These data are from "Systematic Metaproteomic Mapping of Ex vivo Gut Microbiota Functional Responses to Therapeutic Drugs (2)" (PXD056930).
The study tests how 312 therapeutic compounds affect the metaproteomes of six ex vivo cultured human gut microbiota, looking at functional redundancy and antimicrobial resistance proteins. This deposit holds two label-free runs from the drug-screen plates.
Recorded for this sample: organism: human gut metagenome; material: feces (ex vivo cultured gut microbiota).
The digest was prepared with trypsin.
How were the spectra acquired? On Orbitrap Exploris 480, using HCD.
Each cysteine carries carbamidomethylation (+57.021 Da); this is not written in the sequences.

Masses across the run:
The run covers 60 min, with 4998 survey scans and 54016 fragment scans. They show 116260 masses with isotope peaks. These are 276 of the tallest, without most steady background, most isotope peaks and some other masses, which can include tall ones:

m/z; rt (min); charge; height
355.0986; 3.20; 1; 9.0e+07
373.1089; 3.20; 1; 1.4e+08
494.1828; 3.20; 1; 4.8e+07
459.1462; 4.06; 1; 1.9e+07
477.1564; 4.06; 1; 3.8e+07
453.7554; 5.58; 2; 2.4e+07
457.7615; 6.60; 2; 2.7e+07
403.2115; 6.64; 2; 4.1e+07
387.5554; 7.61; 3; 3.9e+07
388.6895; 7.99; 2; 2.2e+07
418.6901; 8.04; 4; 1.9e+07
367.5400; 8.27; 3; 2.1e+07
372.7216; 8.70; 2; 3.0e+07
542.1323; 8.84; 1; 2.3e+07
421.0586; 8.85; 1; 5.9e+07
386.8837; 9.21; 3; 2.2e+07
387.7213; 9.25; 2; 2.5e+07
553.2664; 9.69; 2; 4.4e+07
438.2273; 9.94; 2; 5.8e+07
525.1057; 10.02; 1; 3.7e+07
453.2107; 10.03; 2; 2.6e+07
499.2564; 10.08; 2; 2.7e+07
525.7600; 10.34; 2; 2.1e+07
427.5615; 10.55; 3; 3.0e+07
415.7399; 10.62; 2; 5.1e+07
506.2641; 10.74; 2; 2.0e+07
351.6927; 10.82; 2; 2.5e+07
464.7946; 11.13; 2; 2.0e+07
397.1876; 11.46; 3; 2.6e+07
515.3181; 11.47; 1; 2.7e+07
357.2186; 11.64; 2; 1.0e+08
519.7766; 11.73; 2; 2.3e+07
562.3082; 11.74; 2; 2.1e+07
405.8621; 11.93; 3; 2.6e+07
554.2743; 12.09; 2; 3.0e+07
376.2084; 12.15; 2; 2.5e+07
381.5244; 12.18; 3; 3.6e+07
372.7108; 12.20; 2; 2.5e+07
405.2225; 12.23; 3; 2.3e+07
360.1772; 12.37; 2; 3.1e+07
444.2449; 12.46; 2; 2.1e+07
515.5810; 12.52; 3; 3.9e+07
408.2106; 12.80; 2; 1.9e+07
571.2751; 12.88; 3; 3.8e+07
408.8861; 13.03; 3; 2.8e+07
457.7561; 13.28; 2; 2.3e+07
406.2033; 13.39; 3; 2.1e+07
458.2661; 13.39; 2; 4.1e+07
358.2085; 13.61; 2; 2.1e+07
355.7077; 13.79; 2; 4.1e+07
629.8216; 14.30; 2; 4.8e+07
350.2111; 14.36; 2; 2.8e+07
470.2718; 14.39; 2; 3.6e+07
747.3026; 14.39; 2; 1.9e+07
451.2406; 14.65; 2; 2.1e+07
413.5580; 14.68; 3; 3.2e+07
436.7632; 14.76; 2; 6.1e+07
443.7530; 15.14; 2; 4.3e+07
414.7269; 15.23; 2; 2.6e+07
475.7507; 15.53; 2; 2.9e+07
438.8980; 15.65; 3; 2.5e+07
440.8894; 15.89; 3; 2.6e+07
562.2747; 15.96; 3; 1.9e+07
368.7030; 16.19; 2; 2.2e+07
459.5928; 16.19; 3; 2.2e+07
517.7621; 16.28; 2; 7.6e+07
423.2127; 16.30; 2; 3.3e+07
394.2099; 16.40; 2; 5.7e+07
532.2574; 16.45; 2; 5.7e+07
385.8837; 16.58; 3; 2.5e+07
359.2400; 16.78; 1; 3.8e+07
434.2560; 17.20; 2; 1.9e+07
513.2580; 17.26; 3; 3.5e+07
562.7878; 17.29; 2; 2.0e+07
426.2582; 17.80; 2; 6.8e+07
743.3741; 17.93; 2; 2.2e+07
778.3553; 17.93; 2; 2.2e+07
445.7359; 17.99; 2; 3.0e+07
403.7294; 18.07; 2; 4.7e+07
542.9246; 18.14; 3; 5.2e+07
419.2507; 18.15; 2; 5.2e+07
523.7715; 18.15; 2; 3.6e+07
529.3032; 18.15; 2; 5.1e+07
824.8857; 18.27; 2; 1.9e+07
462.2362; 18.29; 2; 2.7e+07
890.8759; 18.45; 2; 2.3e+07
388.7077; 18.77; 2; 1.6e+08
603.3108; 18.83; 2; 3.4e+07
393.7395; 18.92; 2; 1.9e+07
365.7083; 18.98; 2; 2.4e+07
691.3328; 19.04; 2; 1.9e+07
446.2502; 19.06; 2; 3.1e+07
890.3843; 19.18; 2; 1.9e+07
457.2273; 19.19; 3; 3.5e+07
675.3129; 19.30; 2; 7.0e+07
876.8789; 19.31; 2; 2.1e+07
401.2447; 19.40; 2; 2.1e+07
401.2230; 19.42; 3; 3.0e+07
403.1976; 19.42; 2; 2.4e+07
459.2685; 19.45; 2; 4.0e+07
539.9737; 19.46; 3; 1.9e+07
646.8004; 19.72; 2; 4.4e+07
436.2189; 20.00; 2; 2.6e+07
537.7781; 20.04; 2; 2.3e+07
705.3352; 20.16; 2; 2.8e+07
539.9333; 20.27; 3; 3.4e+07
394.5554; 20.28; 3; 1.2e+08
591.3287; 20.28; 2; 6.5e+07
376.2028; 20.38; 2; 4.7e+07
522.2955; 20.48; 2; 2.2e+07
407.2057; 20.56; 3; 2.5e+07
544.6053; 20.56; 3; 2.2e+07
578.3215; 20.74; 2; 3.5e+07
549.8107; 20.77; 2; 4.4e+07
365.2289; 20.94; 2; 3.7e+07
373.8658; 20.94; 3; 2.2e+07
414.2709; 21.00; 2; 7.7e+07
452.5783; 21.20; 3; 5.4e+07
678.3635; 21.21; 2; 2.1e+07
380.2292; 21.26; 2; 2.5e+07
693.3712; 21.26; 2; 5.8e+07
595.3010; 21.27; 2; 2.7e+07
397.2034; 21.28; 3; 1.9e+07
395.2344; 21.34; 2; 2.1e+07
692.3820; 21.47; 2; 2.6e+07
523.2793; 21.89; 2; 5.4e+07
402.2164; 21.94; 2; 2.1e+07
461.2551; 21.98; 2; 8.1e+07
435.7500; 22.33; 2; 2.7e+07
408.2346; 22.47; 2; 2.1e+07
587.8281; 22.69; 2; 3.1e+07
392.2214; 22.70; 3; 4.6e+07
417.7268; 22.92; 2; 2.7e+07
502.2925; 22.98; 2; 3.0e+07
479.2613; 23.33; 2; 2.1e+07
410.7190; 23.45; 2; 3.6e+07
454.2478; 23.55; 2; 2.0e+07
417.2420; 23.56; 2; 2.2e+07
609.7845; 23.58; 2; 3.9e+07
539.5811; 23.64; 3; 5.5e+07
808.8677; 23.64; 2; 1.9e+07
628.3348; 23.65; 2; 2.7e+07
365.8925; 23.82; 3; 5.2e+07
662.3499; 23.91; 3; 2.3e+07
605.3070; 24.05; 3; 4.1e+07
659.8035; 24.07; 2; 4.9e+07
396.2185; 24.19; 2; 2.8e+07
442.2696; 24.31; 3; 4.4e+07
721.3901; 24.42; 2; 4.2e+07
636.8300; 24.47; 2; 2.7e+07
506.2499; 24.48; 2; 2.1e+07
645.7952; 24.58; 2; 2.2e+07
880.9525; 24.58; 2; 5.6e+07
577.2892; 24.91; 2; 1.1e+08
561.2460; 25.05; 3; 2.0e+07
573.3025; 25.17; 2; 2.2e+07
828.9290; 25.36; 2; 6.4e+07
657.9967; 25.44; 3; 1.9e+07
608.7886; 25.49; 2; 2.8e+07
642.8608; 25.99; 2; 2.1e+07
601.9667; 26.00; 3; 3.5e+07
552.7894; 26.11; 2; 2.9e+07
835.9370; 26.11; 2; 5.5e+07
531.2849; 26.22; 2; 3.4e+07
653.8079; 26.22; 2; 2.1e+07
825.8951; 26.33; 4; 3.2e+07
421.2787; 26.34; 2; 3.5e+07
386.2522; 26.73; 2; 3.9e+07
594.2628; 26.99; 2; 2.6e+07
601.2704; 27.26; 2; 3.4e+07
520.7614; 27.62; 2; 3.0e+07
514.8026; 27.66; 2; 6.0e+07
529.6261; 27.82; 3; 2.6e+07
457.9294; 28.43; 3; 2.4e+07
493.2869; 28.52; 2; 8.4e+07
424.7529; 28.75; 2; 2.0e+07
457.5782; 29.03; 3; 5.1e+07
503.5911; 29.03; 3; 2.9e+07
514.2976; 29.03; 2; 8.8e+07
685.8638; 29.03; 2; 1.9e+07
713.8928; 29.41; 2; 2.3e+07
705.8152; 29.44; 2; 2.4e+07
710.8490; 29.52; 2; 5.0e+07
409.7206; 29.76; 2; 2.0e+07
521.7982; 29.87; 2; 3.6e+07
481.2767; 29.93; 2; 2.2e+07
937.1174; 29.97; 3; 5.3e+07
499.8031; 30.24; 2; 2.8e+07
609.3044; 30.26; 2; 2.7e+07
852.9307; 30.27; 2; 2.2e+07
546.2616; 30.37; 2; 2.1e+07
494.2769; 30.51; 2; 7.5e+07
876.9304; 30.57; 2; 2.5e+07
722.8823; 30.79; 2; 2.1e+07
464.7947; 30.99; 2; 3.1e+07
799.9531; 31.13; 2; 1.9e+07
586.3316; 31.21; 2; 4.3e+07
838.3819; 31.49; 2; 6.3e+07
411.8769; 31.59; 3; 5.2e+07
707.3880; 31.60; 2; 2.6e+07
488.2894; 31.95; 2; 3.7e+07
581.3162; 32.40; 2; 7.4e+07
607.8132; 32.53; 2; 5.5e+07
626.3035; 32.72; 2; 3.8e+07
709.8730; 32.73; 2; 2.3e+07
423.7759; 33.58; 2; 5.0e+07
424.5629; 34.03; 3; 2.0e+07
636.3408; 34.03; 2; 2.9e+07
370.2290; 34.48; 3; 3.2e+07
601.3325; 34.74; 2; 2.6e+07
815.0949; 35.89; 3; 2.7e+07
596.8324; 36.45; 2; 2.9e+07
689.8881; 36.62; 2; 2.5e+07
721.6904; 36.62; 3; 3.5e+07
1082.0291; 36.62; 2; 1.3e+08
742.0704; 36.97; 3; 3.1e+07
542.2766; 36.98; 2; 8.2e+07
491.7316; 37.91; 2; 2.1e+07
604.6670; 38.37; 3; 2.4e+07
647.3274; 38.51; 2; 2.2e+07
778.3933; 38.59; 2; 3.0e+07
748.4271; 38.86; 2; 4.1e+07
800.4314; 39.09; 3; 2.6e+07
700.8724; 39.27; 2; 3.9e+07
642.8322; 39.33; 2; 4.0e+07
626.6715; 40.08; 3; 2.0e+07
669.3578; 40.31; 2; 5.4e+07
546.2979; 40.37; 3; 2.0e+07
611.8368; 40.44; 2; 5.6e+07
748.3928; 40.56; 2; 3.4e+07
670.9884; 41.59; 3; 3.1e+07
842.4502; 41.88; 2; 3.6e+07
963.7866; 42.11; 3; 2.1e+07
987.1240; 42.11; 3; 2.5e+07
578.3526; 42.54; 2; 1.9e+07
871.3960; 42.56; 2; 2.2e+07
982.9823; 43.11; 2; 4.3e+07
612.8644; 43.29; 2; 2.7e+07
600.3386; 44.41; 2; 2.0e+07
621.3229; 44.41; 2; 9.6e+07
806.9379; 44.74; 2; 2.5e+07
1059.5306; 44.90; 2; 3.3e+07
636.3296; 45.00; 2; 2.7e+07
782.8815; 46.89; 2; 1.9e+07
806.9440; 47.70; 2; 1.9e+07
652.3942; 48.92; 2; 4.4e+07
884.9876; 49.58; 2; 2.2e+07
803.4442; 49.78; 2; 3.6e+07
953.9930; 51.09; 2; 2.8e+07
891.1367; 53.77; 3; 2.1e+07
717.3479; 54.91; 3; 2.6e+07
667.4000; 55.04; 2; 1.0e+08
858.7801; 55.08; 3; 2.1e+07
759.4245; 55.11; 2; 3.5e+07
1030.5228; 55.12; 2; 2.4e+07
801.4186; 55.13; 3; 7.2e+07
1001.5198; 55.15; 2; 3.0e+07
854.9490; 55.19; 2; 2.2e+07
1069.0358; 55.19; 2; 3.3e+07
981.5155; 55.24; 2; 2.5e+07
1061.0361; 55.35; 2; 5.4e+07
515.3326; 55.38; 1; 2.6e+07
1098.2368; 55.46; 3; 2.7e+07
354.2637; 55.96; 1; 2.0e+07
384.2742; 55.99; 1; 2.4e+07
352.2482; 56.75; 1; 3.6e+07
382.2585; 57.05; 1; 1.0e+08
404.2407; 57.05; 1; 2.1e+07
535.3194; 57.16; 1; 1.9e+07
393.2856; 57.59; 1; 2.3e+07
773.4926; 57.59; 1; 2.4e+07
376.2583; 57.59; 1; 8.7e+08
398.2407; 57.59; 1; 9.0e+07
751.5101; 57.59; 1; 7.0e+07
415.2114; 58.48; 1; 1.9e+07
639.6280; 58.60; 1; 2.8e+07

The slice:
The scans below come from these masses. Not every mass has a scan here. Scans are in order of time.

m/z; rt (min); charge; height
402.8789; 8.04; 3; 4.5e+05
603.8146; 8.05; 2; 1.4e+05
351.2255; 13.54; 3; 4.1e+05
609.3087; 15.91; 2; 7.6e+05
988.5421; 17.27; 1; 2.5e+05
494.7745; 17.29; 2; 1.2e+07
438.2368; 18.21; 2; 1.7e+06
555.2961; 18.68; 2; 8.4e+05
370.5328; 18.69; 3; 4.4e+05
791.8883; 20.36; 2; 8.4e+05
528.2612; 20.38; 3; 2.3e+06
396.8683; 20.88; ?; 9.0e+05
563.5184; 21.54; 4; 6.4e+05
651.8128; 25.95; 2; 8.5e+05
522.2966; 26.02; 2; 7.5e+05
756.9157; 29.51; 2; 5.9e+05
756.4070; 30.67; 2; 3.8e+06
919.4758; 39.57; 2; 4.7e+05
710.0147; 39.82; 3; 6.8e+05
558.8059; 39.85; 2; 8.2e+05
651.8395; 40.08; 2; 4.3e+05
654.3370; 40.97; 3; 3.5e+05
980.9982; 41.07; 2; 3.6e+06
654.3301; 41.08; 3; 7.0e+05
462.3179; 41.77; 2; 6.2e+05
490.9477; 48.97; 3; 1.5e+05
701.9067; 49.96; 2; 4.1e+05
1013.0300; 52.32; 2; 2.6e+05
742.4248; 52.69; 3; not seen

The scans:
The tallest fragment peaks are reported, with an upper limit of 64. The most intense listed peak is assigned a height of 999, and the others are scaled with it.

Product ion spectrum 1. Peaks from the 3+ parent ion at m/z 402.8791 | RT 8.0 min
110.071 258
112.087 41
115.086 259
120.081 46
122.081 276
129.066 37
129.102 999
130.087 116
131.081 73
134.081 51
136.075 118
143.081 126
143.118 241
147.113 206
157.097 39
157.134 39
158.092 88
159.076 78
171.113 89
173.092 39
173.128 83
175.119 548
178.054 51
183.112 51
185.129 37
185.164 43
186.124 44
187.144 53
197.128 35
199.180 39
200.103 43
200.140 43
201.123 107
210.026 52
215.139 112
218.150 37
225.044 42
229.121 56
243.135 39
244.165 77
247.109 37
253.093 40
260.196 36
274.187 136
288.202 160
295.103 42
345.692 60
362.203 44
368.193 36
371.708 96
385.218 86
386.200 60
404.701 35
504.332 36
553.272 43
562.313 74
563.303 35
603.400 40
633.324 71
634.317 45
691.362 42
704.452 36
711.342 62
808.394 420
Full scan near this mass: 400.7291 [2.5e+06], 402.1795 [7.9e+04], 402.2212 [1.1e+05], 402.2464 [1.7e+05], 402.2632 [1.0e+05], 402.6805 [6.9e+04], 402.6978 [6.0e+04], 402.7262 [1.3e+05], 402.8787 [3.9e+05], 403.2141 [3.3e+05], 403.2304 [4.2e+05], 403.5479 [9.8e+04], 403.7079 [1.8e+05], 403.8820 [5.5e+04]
Best match: AAGAKPSASQYR
Confidence in the match: almost certain
Close rivals: n/a
Annotated peaks: {"y1 +R": 175.12, "y4 +SQY": 553.27, "y6 +SA": 711.34, "y7 +P": 808.39, "y7++": 404.70, "b2 +AA": 143.08, "b3 +G": 200.10, "y1-NH3": 158.09, "a2": 115.09, "imm. R-NH3": 112.09, "imm. Y": 136.08}

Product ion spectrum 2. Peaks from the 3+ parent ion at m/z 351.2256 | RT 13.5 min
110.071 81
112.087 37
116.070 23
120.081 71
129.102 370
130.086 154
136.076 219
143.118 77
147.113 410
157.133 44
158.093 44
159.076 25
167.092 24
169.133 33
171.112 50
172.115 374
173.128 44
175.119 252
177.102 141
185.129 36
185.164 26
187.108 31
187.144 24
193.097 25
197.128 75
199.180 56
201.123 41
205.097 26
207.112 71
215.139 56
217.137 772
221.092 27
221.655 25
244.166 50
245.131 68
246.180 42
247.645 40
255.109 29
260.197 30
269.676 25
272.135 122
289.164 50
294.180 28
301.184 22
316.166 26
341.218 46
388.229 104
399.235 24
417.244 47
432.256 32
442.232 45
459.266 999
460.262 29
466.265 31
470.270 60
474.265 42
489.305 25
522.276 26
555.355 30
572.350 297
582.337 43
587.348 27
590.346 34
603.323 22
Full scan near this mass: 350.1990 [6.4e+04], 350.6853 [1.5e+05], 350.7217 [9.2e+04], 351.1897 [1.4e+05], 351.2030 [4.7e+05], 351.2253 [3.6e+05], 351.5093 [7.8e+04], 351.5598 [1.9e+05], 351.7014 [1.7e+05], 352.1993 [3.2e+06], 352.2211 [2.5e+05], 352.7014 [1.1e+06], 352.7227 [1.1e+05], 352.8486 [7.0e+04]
Best match: RIEAIKPPK
Confidence in the match: highly likely
Close rivals: n/a
Annotated peaks: {"y1 +K": 147.11, "y2 +P": 244.17, "y3 +P": 341.22, "y3++": 171.11, "b3 +RIE": 399.24, "b4 +A": 470.27, "y1-H2O": 129.10, "y1-NH3": 130.09, "imm. R-NH3": 112.09}

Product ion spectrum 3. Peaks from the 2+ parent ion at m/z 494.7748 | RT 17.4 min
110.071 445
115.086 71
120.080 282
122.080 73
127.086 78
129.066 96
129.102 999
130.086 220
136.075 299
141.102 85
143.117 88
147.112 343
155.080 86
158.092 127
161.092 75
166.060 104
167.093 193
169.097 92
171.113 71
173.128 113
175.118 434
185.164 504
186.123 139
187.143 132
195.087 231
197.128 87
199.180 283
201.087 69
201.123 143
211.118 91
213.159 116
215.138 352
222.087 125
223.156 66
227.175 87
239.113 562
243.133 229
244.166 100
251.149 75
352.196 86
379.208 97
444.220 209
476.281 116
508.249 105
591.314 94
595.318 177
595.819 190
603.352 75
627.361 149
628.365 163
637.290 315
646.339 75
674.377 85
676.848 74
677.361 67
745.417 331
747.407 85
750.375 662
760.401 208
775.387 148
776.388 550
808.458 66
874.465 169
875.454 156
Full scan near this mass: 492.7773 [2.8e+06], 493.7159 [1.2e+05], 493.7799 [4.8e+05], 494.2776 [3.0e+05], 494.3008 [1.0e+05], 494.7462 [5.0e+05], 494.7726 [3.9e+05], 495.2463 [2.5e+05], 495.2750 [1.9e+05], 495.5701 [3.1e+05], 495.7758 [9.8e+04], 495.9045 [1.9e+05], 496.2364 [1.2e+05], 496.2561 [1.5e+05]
Best match: LVGQDSLTR
Confidence in the match: almost certain
Close rivals: n/a
Annotated peaks: {"y1 +R": 175.12, "y4 +SLT": 476.28, "y5 +D": 591.31, "y7 +GQ": 776.39, "y8 +V": 875.45, "b2 +LV": 213.16, "y1-NH3": 158.09, "a2": 185.16}

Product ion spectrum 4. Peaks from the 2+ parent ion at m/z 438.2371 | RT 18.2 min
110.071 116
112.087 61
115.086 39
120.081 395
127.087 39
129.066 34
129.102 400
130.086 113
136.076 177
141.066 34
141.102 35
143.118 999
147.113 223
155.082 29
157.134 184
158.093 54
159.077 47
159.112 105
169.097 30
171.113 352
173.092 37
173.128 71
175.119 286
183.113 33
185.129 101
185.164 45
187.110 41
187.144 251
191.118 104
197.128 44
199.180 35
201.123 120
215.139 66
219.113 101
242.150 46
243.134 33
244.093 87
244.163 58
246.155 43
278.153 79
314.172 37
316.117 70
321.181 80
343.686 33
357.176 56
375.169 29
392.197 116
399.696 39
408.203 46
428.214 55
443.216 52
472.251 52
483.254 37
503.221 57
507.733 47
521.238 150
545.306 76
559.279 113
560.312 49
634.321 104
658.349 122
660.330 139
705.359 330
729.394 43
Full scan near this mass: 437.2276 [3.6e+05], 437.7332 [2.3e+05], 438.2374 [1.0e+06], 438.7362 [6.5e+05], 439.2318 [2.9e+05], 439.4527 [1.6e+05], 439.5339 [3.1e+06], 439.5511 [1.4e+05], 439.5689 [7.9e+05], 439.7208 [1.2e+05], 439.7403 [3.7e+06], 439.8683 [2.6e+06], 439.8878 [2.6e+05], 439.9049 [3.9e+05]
Best match: AVAIENMK
Confidence in the match: almost certain
Close rivals: n/a
Annotated peaks: {"y1 +K": 147.11, "y2 +M": 278.15, "y3 +N": 392.20, "y4 +E": 521.24, "y5 +I": 634.32, "y6 +A": 705.36, "b2 +AV": 171.11, "b3 +A": 242.15, "y1-H2O": 129.10, "y1-NH3": 130.09, "y3-NH3": 375.17, "a2": 143.12, "internal-AIE": 314.17, "internal-IEN": 357.18, "internal-AIEN": 428.21}

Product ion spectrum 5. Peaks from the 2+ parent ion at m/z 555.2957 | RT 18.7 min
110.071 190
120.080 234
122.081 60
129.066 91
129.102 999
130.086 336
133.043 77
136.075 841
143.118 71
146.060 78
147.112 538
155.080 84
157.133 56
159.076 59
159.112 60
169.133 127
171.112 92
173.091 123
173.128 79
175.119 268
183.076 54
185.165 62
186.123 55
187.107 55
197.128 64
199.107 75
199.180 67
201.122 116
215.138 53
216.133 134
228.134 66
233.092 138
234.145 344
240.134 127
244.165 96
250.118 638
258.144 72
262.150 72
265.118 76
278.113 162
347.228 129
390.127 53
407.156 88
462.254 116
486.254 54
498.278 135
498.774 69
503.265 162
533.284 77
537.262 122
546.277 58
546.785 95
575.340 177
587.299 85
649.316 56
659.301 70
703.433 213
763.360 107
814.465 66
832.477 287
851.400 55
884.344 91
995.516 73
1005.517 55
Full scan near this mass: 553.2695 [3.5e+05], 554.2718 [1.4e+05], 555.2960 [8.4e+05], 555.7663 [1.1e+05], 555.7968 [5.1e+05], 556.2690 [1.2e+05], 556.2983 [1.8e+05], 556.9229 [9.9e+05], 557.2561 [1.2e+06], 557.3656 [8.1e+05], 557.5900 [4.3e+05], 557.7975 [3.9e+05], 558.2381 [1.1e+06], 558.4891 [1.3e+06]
Best match: NYEKLDISK
Confidence in the match: almost certain
Close rivals: n/a
Annotated peaks: {"y1 +K": 147.11, "y2 +S": 234.15, "y3 +I": 347.23, "y4 +D": 462.25, "y5 +L": 575.34, "y6 +K": 703.43, "y7 +E": 832.48, "y8++ +Y": 498.28, "b2 +NY": 278.11, "b3 +E": 407.16, "b6 +KLD": 763.36, "y1-H2O": 129.10, "y1-NH3": 130.09, "y2-H2O": 216.13, "y7-H2O": 814.47, "b3-NH3": 390.13, "a2": 250.12, "precursor-NH3++": 546.79, "internal-IS-CO": 173.13, "internal-IS": 201.12, "internal-EK-H2O": 240.13, "internal-EK": 258.14, "internal-EKLD": 486.25, "imm. Y": 136.08}

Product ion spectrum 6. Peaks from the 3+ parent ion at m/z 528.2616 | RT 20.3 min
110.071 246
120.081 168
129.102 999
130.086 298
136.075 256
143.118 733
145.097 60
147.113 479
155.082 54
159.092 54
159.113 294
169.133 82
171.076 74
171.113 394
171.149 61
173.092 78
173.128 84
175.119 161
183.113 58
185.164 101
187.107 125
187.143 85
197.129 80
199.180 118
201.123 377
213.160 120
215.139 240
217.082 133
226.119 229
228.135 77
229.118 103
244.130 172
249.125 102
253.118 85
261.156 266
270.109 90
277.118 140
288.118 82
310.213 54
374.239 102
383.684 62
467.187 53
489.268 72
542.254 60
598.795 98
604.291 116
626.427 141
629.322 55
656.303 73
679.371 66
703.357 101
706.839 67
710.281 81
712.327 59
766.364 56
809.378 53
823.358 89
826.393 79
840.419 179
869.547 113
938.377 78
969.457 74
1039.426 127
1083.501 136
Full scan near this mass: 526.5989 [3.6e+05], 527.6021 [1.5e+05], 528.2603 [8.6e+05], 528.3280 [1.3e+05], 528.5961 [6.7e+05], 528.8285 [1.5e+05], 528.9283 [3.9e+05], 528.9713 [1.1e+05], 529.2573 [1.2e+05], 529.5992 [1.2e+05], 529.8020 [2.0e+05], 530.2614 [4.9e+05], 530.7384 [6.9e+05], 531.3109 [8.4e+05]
Best match: VATDINEHVDDINK
Confidence in the match: almost certain
Close rivals: n/a
Annotated peaks: {"y1 +K": 147.11, "y2 +N": 261.16, "y3 +I": 374.24, "y4 +D": 489.27, "y5 +D": 604.29, "y6 +V": 703.36, "y7 +H": 840.42, "y8 +E": 969.46, "y9 +N": 1083.50, "y9++": 542.25, "y10++ +I": 598.80, "y11++ +D": 656.30, "y12++ +T": 706.84, "b2 +VA": 171.11, "y1-H2O": 129.10, "y1-NH3": 130.09, "y2-NH3": 244.13, "a2": 143.12, "internal-ATD-H2O": 270.11, "internal-ATD": 288.12, "internal-HVDD": 467.19, "imm. H": 110.07}

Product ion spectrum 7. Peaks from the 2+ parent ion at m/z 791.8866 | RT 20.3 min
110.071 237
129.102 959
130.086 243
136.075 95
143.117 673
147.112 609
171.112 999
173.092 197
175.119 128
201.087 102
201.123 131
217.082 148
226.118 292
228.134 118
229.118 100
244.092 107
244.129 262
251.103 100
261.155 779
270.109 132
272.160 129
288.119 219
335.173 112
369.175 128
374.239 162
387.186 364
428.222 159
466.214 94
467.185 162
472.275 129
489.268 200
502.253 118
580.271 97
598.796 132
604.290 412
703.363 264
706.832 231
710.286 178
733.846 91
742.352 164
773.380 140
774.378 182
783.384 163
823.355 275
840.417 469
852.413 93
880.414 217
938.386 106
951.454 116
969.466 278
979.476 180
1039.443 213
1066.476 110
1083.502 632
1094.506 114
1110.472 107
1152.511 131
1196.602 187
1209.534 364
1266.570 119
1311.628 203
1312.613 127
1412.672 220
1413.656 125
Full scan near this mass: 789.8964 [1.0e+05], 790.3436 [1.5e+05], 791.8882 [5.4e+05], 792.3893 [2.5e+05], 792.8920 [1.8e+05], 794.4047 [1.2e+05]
The same neutral mass as scan 6, in a different charge state and at about the same time. Recurring here: that scan's y4, y5, y6, y7, y8, y9, y10++ and y12++.
Best match: VATDINEHVDDINK
Confidence in the match: almost certain
Close rivals: n/a
Annotated peaks: {"y1 +K": 147.11, "y2 +N": 261.16, "y3 +I": 374.24, "y4 +D": 489.27, "y5 +D": 604.29, "y6 +V": 703.36, "y7 +H": 840.42, "y8 +E": 969.47, "y9 +N": 1083.50, "y10 +I": 1196.60, "y10++": 598.80, "y11 +D": 1311.63, "y12 +T": 1412.67, "y12++": 706.83, "y13++ +A": 742.35, "b2 +VA": 171.11, "b3 +T": 272.16, "b4 +D": 387.19, "b8": 880.41, "b9 +V": 979.48, "b10 +D": 1094.51, "b11 +D": 1209.53, "y1-H2O": 129.10, "y1-NH3": 130.09, "y2-NH3": 244.13, "y8-H2O": 951.45, "y9-NH3": 1066.48, "y13-NH3++": 733.85, "b4-H2O": 369.18, "a2": 143.12, "a8": 852.41, "precursor-NH3++": 783.38, "internal-AT": 173.09, "internal-DI-CO": 201.12, "internal-TD": 217.08, "internal-IN": 228.13, "internal-DI": 229.12, "internal-NE": 244.09, "internal-ATD-H2O": 270.11, "internal-ATD": 288.12, "internal-HVDD": 467.19, "imm. H": 110.07}

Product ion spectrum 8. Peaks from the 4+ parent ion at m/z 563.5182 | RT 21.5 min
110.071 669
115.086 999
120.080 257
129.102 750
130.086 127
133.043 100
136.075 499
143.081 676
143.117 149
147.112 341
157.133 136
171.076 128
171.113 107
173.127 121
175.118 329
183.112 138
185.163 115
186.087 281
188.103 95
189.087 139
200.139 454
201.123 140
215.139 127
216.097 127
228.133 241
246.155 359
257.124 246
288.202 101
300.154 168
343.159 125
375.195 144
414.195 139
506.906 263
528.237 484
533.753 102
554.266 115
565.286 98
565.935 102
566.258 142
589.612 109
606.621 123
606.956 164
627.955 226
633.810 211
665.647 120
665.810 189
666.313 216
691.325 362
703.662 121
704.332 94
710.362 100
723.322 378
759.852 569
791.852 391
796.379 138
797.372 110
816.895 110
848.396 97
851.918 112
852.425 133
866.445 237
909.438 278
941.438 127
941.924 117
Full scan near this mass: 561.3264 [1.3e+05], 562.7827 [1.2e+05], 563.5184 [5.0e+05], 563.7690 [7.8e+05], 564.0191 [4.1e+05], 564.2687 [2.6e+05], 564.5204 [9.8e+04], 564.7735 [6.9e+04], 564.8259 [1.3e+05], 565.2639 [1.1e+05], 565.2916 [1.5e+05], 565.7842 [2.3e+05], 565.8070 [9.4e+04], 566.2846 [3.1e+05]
Best match: AANLDAIHDTVHEM[Oxidation]ARDEAR
Confidence in the match: almost certain
Close rivals: n/a
Annotated peaks: {"y1 +R": 175.12, "y2 +A": 246.16, "y3 +E": 375.20, "y3++": 188.10, "y11++": 665.81, "y12++ +D": 723.32, "y13++ +H": 791.85, "y13+++": 528.24, "y14++ +I": 848.40, "y14+++": 565.94, "y15+++ +A": 589.61, "y16+++ +D": 627.96, "y17+++ +L": 665.65, "y18+++ +N": 703.66, "b2 +AA": 143.08, "b3 +N": 257.12, "y11-CH4SO++": 633.81, "y12-CH4SO++": 691.33, "y13-CH4SO++": 759.85, "a2": 115.09, "internal-LDA": 300.15, "internal-NLD": 343.16, "internal-ANLD": 414.20, "imm. H": 110.07, "y11++ isotope": 666.31}

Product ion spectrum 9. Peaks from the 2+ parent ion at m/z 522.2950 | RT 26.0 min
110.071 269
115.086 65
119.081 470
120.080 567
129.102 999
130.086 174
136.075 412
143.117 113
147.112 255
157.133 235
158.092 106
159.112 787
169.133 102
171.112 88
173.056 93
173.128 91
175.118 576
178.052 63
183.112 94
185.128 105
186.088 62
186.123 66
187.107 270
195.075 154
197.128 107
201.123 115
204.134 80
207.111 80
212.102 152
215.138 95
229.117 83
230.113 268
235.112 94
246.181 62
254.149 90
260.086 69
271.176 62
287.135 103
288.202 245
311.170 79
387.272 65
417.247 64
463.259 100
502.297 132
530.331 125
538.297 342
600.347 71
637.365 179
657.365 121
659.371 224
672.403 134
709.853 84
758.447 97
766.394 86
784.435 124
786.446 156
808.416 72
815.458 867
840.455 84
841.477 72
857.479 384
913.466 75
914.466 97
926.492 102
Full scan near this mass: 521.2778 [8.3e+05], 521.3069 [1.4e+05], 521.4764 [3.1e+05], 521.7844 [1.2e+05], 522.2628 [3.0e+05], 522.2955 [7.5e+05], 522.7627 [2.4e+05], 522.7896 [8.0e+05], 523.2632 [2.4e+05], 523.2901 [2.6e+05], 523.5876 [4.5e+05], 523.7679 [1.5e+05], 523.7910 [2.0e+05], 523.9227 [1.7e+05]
Best match: SVANGIDVIR
Confidence in the match: almost certain
Close rivals: n/a
Annotated peaks: {"y1 +R": 175.12, "y2 +I": 288.20, "y3 +V": 387.27, "y4 +D": 502.30, "y6 +GI": 672.40, "y7 +N": 786.45, "y8 +A": 857.48, "b2 +SV": 187.11, "y1-NH3": 158.09, "y2-NH3": 271.18, "y8-NH3": 840.46, "a2": 159.11}

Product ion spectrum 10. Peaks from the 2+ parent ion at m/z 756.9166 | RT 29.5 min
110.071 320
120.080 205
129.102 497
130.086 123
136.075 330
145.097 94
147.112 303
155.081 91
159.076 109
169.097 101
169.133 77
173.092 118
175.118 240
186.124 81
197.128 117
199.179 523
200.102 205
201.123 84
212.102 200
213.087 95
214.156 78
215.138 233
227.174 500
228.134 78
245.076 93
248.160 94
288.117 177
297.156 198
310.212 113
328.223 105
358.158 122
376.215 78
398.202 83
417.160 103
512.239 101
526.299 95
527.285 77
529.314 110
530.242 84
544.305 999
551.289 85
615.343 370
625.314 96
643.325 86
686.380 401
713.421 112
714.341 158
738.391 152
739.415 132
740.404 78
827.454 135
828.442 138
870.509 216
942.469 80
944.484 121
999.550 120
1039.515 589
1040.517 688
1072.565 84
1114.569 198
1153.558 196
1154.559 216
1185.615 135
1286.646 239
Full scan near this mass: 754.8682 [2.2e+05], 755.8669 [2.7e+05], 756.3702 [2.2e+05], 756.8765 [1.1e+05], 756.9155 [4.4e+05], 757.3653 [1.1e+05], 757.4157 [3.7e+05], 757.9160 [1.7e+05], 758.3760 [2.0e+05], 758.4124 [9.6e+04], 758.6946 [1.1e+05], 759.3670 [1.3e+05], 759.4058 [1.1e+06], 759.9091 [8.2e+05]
Best match: LLTADELAAAPAQTK
Confidence in the match: almost certain
Close rivals: n/a
Annotated peaks: {"y1 +K": 147.11, "y2 +T": 248.16, "y3 +Q": 376.22, "y5 +PA": 544.31, "y6 +A": 615.34, "y7 +A": 686.38, "y9 +LA": 870.51, "y10 +E": 999.55, "y11 +D": 1114.57, "y12 +A": 1185.62, "y13 +T": 1286.65, "b2 +LL": 227.17, "b3 +T": 328.22, "b6 +ADE": 643.33, "b8 +LA": 827.45, "y1-H2O": 129.10, "y1-NH3": 130.09, "y5-H2O": 526.30, "y5-NH3": 527.29, "y8-H2O": 739.42, "y8-NH3": 740.40, "b3-H2O": 310.21, "b6-H2O": 625.31, "b7-H2O": 738.39, "a2": 199.18, "internal-TA-CO": 145.10, "internal-TA-H2O": 155.08, "internal-AP": 169.10, "internal-TA": 173.09, "internal-LT-H2O": 197.13, "internal-AQ": 200.10, "internal-LT": 215.14, "internal-DE": 245.08, "internal-TAD": 288.12, "internal-PAQ": 297.16, "internal-DEL": 358.16, "internal-PAQT": 398.20, "internal-TADE": 417.16}

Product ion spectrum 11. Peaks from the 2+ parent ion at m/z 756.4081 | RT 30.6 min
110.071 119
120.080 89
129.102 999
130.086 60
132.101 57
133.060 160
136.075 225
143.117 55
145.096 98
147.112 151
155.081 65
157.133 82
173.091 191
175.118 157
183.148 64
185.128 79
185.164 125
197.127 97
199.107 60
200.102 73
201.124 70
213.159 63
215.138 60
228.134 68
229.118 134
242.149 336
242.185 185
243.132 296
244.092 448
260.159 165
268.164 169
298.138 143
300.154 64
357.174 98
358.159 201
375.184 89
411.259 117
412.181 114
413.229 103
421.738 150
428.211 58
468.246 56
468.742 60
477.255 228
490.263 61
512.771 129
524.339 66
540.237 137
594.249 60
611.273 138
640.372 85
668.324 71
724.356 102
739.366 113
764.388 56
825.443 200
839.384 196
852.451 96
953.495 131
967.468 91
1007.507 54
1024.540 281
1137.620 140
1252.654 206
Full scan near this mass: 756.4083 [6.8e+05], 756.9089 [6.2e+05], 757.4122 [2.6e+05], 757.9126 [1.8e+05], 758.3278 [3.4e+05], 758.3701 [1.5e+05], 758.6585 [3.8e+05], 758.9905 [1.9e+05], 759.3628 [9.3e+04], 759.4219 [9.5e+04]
Best match: ATLKPEGQQALDQL
Confidence in the match: almost certain
Close rivals: n/a
Annotated peaks: {"y1 +L": 132.10, "y2 +Q": 260.16, "y3 +D": 375.18, "b2 +AT": 173.09, "b6": 640.37, "b8 +GQ": 825.44, "b8++": 413.23, "b9 +Q": 953.50, "b9++": 477.26, "b10 +A": 1024.54, "b10++": 512.77, "b11 +L": 1137.62, "b12 +D": 1252.65, "y2-H2O": 242.15, "y2-NH3": 243.13, "y3-H2O": 357.17, "y3-NH3": 358.16, "b2-H2O": 155.08, "b3-H2O": 268.16, "b9-H2O++": 468.25, "b9-NH3++": 468.74, "b10-NH3": 1007.51, "a2": 145.10, "internal-ALD": 300.15, "internal-PEGQ": 412.18, "internal-QALD": 428.21, "internal-PEGQQ": 540.24, "internal-PEGQQA": 611.27}

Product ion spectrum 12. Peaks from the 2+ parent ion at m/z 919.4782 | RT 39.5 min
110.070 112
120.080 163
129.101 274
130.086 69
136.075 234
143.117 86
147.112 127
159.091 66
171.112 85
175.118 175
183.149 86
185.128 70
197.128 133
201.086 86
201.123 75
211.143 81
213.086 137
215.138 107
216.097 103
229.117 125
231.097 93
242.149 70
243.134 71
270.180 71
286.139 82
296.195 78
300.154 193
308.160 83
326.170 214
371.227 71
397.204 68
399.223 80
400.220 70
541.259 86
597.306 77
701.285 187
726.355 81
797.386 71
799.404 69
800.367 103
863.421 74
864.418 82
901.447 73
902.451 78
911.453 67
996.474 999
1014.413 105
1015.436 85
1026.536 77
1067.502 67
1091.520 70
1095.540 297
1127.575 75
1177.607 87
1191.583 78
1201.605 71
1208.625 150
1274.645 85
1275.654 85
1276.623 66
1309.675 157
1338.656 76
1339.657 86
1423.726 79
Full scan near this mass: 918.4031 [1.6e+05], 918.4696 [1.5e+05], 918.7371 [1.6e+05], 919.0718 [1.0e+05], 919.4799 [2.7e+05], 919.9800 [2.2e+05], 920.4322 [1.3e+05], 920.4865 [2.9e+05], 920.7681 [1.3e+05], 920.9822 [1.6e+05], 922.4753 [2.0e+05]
Best match: ETIANTLVPVVCGSSYK
Confidence in the match: highly likely
Close rivals: n/a
Annotated peaks: {"y1 +K": 147.11, "y3 +SY": 397.20, "y5 +GS": 541.26, "y6 +C": 701.29, "y7 +V": 800.37, "y9 +PV": 996.47, "y10 +V": 1095.54, "y11 +L": 1208.63, "y12 +T": 1309.68, "y13 +N": 1423.73, "b2 +ET": 231.10, "y1-H2O": 129.10, "y1-NH3": 130.09, "y11-NH3": 1191.58, "b2-H2O": 213.09, "b3-H2O": 326.17, "b7-NH3": 726.36, "internal-IA": 185.13, "internal-VP": 197.13, "internal-TI": 215.14, "internal-NT": 216.10, "internal-VPV": 296.20, "imm. Y": 136.08}

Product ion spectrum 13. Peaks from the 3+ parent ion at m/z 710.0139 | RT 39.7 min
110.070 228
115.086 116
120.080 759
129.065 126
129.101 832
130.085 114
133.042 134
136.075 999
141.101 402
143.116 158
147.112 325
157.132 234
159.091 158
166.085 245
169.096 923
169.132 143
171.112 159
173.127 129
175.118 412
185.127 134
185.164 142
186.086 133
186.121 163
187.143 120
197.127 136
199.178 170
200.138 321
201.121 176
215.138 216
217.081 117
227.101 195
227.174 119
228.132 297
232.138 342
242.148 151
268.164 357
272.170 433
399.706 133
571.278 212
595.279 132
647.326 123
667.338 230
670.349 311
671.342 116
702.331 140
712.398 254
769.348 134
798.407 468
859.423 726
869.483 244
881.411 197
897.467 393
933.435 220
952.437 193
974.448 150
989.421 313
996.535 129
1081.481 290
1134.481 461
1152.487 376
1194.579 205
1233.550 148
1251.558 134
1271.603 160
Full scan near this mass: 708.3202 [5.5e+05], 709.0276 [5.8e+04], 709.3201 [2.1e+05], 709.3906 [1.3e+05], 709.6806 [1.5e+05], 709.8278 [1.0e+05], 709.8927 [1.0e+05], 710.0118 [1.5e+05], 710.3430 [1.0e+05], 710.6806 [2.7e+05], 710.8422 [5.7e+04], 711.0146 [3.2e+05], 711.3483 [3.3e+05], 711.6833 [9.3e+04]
Best match: no reliable match

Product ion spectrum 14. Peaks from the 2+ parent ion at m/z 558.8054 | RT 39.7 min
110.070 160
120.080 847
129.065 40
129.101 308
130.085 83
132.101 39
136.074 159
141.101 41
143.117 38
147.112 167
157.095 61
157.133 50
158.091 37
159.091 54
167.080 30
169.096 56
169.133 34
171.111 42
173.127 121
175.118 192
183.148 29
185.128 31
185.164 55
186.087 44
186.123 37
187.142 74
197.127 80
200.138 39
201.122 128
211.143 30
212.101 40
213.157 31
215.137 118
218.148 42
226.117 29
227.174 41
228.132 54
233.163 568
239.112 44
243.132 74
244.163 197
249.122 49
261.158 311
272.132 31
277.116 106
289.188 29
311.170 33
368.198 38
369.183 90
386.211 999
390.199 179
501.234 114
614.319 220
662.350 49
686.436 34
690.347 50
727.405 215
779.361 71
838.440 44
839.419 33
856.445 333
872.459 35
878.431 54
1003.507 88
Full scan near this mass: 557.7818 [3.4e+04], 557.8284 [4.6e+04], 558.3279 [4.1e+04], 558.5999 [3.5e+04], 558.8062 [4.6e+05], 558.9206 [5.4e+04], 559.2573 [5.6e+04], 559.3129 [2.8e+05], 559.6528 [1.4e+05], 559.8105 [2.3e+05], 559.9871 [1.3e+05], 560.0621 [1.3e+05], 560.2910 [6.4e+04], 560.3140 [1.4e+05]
Best match: LFEILDPNR
Confidence in the match: almost certain
Close rivals: n/a
Annotated peaks: {"y1 +R": 175.12, "y3 +PN": 386.21, "y4 +D": 501.23, "y5 +L": 614.32, "y6 +I": 727.41, "y7 +E": 856.45, "y8 +F": 1003.51, "b2 +LF": 261.16, "b3 +E": 390.20, "y1-NH3": 158.09, "y2-NH3": 272.13, "y3-H2O": 368.20, "y3-NH3": 369.18, "y7-H2O": 838.44, "y7-NH3": 839.42, "a2": 233.16, "internal-PN": 212.10, "internal-EI-CO": 215.14, "internal-IL": 227.17, "internal-EI": 243.13, "internal-FE-CO": 249.12, "internal-FE": 277.12, "imm. F": 120.08}

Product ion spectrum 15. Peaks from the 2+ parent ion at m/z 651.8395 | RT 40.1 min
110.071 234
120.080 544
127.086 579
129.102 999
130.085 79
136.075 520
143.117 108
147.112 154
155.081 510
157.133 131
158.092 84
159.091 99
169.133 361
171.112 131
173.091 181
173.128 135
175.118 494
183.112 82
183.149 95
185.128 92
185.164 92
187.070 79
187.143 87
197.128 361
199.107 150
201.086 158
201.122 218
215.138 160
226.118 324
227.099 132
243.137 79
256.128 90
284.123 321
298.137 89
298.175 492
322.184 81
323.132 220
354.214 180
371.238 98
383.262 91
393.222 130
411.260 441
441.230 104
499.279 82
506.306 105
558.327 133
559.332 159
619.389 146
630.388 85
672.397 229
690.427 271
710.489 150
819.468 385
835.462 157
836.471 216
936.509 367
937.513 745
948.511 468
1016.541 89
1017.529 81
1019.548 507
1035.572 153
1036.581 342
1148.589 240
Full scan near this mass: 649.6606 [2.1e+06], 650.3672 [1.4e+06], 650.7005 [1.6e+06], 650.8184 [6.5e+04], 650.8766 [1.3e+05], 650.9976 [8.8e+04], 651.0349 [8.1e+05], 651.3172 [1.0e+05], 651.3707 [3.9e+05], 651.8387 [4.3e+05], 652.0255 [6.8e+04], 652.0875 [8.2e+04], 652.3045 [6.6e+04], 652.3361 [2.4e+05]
Best match: GPEAEEALIAFR
Confidence in the match: almost certain
Close rivals: n/a
Annotated peaks: {"y1 +R": 175.12, "y2 +F": 322.18, "y3 +A": 393.22, "y4 +I": 506.31, "y5 +L": 619.39, "y6 +A": 690.43, "y7 +E": 819.47, "y8 +E": 948.51, "y9 +A": 1019.55, "y10 +E": 1148.59, "b2 +GP": 155.08, "b3 +E": 284.12, "y1-NH3": 158.09, "a2": 127.09, "a3": 256.13, "internal-PEA": 298.14, "imm. F": 120.08}

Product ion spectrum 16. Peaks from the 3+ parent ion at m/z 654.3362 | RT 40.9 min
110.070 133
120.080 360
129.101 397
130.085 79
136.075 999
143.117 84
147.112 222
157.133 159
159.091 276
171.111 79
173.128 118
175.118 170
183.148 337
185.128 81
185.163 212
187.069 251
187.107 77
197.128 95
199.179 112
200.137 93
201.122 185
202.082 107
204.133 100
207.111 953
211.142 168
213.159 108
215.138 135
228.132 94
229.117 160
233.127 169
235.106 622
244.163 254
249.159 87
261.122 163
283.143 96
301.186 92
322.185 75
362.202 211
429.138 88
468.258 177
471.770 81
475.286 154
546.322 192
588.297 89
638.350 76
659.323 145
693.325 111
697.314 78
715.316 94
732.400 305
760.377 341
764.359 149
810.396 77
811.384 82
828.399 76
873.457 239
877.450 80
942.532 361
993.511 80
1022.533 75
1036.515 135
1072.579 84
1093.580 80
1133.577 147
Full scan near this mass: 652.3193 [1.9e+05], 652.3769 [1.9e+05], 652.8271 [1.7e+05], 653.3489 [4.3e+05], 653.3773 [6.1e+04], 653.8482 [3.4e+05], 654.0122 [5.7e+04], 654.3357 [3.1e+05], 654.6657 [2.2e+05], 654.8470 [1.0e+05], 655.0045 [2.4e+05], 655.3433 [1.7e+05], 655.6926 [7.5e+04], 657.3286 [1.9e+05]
Best match: QETEINLPYITADATGPK
Confidence in the match: almost certain
Close rivals: n/a
Annotated peaks: {"y1 +K": 147.11, "y2 +P": 244.16, "y3 +G": 301.19, "y6 +DAT": 588.30, "y7 +A": 659.32, "y8 +T": 760.38, "y9 +I": 873.46, "y10 +Y": 1036.52, "y11 +P": 1133.58, "b6": 715.32, "b7 +L": 828.40, "y1-H2O": 129.10, "y1-NH3": 130.09, "y5-H2O++": 228.13, "b6-H2O": 697.31, "b7-H2O": 810.40, "b7-NH3": 811.38, "imm. Y": 136.08}

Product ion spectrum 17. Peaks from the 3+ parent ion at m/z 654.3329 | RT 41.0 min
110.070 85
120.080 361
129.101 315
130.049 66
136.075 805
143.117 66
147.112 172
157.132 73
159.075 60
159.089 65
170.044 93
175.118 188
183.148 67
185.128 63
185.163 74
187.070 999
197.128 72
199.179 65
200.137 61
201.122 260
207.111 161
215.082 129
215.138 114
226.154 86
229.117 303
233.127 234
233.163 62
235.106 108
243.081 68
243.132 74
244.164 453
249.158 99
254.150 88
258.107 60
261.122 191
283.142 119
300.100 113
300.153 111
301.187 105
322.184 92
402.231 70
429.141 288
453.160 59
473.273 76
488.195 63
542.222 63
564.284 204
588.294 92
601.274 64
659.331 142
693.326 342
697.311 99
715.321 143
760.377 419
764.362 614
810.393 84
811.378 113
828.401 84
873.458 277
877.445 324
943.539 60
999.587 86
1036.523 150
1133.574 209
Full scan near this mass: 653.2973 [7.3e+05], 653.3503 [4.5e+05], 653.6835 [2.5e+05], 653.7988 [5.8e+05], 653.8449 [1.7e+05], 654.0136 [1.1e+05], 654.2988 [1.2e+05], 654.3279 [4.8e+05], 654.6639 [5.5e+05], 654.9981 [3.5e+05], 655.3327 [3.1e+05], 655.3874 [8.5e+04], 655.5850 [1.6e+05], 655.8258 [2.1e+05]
Same precursor as scan 16 and at about the same time. Recurring here: scan 16's y2, y3, y6, y7, y8, y9, y10 and y11.
Best match: QETEINLPYITADATGPK
Confidence in the match: almost certain
Close rivals: n/a
Annotated peaks: {"y1 +K": 147.11, "y2 +P": 244.16, "y3 +G": 301.19, "y4 +T": 402.23, "y5 +A": 473.27, "y6 +D": 588.29, "y7 +A": 659.33, "y8 +T": 760.38, "y9 +I": 873.46, "y10 +Y": 1036.52, "y11 +P": 1133.57, "b2 +QE": 258.11, "b4 +TE": 488.20, "b5 +I": 601.27, "b6 +N": 715.32, "b7 +L": 828.40, "y1-H2O": 129.10, "y2-H2O": 226.15, "b6-H2O": 697.31, "b7-H2O": 810.39, "b7-NH3": 811.38, "imm. Y": 136.08}

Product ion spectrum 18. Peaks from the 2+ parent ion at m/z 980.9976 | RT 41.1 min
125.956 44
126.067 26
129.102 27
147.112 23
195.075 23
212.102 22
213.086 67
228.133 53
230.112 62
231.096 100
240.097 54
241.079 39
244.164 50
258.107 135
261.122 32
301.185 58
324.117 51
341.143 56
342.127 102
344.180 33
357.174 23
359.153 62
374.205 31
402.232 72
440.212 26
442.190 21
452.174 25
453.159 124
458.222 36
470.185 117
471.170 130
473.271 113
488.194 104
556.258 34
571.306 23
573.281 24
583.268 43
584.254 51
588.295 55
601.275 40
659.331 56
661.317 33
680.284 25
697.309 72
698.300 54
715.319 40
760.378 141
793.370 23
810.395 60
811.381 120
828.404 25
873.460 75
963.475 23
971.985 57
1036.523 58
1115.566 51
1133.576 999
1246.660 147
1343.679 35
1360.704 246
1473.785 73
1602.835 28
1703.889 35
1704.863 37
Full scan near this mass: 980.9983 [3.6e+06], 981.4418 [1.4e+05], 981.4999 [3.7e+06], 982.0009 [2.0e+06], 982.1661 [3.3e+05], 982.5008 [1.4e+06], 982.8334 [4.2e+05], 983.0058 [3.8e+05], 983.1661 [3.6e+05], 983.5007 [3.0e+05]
Same neutral mass as scan 17, in a different charge state and at about the same time. Shared peaks include that scan's y4, y5, y6, y7, y8, y9, y10 and y11.
Best match: QETEINLPYITADATGPK
Confidence in the match: almost certain
Close rivals: n/a
Annotated peaks: {"y1 +K": 147.11, "y2 +P": 244.16, "y3 +G": 301.19, "y4 +T": 402.23, "y5 +A": 473.27, "y6 +D": 588.30, "y7 +A": 659.33, "y8 +T": 760.38, "y9 +I": 873.46, "y10 +Y": 1036.52, "y11 +P": 1133.58, "y12 +L": 1246.66, "y13 +N": 1360.70, "y14 +I": 1473.79, "y15 +E": 1602.84, "y16 +T": 1703.89, "b2 +QE": 258.11, "b3 +T": 359.15, "b4 +E": 488.19, "b5 +I": 601.28, "b6 +N": 715.32, "b7 +L": 828.40, "y1-H2O": 129.10, "y11-H2O": 1115.57, "y13-NH3": 1343.68, "b2-H2O": 240.10, "b2-NH3": 241.08, "b3-H2O": 341.14, "b3-NH3": 342.13, "b4-H2O": 470.19, "b4-NH3": 471.17, "b5-H2O": 583.27, "b5-NH3": 584.25, "b6-H2O": 697.31, "b6-NH3": 698.30, "b7-H2O": 810.40, "b7-NH3": 811.38, "a2": 230.11, "a5": 573.28, "precursor-H2O++": 971.99, "internal-ET-H2O": 213.09, "internal-IN": 228.13, "internal-ET": 231.10, "internal-PY": 261.12, "internal-TEI": 344.18, "internal-EIN": 357.17, "internal-LPY": 374.21, "internal-TEIN": 458.22, "internal-PYITAD": 661.32}

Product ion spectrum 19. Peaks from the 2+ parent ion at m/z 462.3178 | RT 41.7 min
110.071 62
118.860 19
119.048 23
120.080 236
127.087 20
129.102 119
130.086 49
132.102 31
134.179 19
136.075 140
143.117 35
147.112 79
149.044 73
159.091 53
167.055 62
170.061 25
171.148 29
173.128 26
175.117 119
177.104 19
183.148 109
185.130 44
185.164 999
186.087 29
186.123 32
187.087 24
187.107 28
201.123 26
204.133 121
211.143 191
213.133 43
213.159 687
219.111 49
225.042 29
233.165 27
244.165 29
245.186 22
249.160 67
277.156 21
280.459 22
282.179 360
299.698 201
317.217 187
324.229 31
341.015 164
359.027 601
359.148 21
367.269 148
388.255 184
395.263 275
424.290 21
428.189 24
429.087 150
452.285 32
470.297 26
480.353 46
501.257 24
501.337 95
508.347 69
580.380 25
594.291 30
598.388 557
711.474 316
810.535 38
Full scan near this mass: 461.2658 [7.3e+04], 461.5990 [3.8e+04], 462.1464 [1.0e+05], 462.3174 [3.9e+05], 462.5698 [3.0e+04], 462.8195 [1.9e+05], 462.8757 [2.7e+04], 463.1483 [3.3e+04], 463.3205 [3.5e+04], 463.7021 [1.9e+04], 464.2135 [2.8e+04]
Best match: IVLPIALGK
Confidence in the match: more likely than not
Close rivals: LVLPLAIGK - less likely
The I/L forms fit the peaks equally well.
Annotated peaks under the best match: {"y1 +K": 147.11, "y2 +G": 204.13, "y3 +L": 317.22, "y4 +A": 388.26, "y5 +I": 501.34, "y6 +P": 598.39, "y6++": 299.70, "y7 +L": 711.47, "y8 +V": 810.54, "b2 +IV": 213.16, "y1-H2O": 129.10, "y1-NH3": 130.09, "y2-H2O": 186.12, "y2-NH3": 187.11, "a2": 185.16, "internal-LP-CO": 183.15, "internal-LP": 211.14, "internal-PIA": 282.18, "internal-LPI": 324.23, "internal-LPIA": 395.26, "internal-PIALG": 452.29}

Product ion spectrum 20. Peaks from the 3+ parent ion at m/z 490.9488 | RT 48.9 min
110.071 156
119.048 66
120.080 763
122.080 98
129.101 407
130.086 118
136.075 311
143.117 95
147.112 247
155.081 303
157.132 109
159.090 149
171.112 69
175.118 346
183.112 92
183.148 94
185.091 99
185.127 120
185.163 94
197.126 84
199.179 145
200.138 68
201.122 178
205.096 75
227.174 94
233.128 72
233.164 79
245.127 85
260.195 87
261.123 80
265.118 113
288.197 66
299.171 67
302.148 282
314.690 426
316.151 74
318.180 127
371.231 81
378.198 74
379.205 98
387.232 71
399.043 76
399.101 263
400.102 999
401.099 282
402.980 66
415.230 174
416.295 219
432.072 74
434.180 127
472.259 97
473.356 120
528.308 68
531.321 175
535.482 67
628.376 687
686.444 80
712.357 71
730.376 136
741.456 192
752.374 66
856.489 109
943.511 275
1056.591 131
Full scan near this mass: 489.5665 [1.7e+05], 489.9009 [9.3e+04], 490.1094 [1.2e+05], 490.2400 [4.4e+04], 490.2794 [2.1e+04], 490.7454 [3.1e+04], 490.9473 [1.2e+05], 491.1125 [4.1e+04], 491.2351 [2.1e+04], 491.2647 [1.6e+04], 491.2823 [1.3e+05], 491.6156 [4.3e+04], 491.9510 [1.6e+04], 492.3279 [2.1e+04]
Best match: PGFLLSDLPDKLR
Confidence in the match: almost certain
Close rivals: n/a
Annotated peaks: {"y1 +R": 175.12, "y2 +L": 288.20, "y3 +K": 416.30, "y4 +D": 531.32, "y5 +P": 628.38, "y5++": 314.69, "y6 +L": 741.46, "y6++": 371.23, "y7 +D": 856.49, "y8 +S": 943.51, "y8++": 472.26, "y9 +L": 1056.59, "b2 +PG": 155.08, "b3 +F": 302.15, "b4 +L": 415.23, "b5 +L": 528.31, "b7 +SD": 730.38, "y3-NH3++": 200.14, "b7-H2O": 712.36, "internal-LS-H2O": 183.11, "internal-LL-CO": 199.18, "internal-LS": 201.12, "internal-GF": 205.10, "internal-LL": 227.17, "internal-LSD": 316.15, "internal-GFL": 318.18, "imm. F": 120.08}

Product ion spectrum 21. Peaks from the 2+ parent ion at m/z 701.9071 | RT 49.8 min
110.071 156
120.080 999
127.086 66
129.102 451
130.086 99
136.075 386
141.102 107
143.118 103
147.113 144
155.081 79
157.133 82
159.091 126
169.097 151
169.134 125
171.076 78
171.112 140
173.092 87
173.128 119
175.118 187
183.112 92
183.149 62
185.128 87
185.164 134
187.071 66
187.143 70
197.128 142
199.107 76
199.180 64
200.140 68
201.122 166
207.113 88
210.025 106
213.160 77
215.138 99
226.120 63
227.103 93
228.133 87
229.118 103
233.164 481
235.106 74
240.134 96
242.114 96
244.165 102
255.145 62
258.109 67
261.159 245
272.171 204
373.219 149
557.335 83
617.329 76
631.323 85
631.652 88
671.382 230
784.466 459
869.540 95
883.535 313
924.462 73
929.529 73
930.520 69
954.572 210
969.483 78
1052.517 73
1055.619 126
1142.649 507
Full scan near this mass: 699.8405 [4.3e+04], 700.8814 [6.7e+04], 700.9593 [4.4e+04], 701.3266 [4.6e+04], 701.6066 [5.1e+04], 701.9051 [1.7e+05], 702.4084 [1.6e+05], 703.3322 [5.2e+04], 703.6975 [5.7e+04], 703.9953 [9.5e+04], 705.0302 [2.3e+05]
Best match: LFSTAVLNALTPR
Confidence in the match: almost certain
Close rivals: n/a
Annotated peaks: {"y1 +R": 175.12, "y2 +P": 272.17, "y3 +T": 373.22, "y5 +AL": 557.34, "y6 +N": 671.38, "y7 +L": 784.47, "y8 +V": 883.54, "y9 +A": 954.57, "y10 +T": 1055.62, "y11 +S": 1142.65, "b2 +LF": 261.16, "y2-NH3": 255.15, "a2": 233.16, "internal-AV-CO": 143.12, "internal-TA-H2O": 155.08, "internal-AL-CO": 157.13, "internal-AV": 171.11, "internal-TA": 173.09, "internal-AL": 185.13, "internal-VL-CO": 185.16, "internal-LT-CO": 187.14, "internal-LT-H2O": 197.13, "internal-TP": 199.11, "internal-LN-CO": 200.14, "internal-FS-CO": 207.11, "internal-VL": 213.16, "internal-LT": 215.14, "internal-LN": 228.13, "internal-FS": 235.11, "imm. F": 120.08}

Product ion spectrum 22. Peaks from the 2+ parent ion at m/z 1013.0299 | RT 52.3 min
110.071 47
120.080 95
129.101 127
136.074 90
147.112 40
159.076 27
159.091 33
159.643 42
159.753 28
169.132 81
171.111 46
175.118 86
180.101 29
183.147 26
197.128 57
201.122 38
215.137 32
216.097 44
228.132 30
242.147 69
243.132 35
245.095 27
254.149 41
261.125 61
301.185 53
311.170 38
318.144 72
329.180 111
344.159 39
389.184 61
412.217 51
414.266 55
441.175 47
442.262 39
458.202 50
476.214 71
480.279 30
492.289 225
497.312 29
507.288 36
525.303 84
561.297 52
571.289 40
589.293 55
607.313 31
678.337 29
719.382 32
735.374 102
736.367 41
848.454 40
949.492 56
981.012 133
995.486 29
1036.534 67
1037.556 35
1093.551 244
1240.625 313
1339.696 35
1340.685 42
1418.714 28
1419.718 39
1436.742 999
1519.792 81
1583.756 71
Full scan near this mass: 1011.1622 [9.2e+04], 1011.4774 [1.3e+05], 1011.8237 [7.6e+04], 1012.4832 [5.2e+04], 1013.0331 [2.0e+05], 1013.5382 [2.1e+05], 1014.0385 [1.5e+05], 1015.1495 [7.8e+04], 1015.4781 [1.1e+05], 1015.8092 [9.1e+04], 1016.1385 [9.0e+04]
Best match: LSAGLM[Oxidation]PVFGSTLGADGLFR
Confidence in the match: almost certain
Close rivals: n/a
Annotated peaks: {"y1 +R": 175.12, "y4 +GLF": 492.29, "y5 +D": 607.31, "y7 +GA": 735.37, "y8 +L": 848.45, "y9 +T": 949.49, "y10 +S": 1036.53, "y11 +G": 1093.55, "y12 +F": 1240.63, "y13 +V": 1339.70, "y14 +P": 1436.74, "b2 +LS": 201.12, "b4 +AG": 329.18, "b5 +L": 442.26, "b6 +M[Oxidation]": 589.29, "b15": 1418.71, "y14-NH3": 1419.72, "b3-H2O": 254.15, "b4-H2O": 311.17, "b6-CH4SO": 525.30, "b6-H2O": 571.29, "a4": 301.19, "a5": 414.27, "internal-SA": 159.08, "internal-PV-CO": 169.13, "internal-GL": 171.11, "internal-PV": 197.13, "internal-TL": 215.14, "internal-SAG": 216.10, "internal-AGL": 242.15, "internal-M[Oxidation]P": 245.10, "internal-LM[Oxidation]": 261.13, "internal-GLM[Oxidation]": 318.14, "internal-M[Oxidation]PV": 344.16, "internal-AGLM[Oxidation]": 389.18, "imm. F": 120.08}

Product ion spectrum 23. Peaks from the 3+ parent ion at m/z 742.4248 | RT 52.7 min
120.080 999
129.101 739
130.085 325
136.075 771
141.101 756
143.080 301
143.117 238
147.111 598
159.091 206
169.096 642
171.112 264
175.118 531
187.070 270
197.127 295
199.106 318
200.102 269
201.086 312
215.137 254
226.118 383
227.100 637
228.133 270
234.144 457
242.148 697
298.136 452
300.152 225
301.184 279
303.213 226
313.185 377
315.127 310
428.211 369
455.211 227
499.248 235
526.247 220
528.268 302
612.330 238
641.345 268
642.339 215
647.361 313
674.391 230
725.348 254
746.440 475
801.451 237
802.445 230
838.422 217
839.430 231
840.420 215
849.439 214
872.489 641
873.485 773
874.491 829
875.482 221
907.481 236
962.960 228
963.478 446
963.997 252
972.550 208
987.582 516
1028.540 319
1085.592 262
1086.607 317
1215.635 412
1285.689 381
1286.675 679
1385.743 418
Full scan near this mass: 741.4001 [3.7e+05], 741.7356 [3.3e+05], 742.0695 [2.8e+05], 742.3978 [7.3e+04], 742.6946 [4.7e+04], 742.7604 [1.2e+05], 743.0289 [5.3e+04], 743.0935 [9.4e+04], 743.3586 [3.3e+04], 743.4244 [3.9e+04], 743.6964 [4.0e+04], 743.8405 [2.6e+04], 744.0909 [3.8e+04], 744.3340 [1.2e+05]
Best match: AAVAEGIVAGGGTALLQVQTALSK
Confidence in the match: highly likely
Close rivals: n/a
Annotated peaks: {"y1 +K": 147.11, "y2 +S": 234.14, "y6": 647.36, "y7 +V": 746.44, "y8 +Q": 874.49, "y9 +L": 987.58, "b2 +AA": 143.08, "b3 +V": 242.15, "b4 +A": 313.19, "b6 +EG": 499.25, "b7 +I": 612.33, "y1-H2O": 129.10, "y1-NH3": 130.09, "internal-VAG": 228.13, "internal-VAE": 300.15}

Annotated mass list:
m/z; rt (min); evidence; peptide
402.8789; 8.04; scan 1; AAGAKPSASQYR
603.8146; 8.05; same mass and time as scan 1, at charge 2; AAGAKPSASQYR
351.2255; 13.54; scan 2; RIEAIKPPK
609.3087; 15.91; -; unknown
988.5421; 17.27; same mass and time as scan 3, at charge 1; LVGQDSLTR
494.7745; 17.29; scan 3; LVGQDSLTR
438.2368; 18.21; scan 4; AVAIENMK
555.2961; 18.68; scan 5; NYEKLDISK
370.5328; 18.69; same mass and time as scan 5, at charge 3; NYEKLDISK
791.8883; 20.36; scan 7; VATDINEHVDDINK
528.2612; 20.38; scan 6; VATDINEHVDDINK
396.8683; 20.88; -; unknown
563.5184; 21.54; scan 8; AANLDAIHDTVHEM[Oxidation]ARDEAR
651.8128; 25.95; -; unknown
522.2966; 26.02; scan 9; SVANGIDVIR
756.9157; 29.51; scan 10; LLTADELAAAPAQTK
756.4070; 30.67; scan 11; ATLKPEGQQALDQL
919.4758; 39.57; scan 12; ETIANTLVPVVCGSSYK
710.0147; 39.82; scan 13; unknown
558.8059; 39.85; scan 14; LFEILDPNR
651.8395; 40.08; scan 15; GPEAEEALIAFR
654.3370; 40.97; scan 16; QETEINLPYITADATGPK
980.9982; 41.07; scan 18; QETEINLPYITADATGPK
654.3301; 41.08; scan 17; QETEINLPYITADATGPK
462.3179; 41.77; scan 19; IVLPIALGK (I or L uncertain)
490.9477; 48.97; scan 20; PGFLLSDLPDKLR
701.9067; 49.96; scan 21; LFSTAVLNALTPR
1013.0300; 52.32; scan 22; LSAGLM[Oxidation]PVFGSTLGADGLFR
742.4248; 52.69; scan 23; AAVAEGIVAGGGTALLQVQTALSK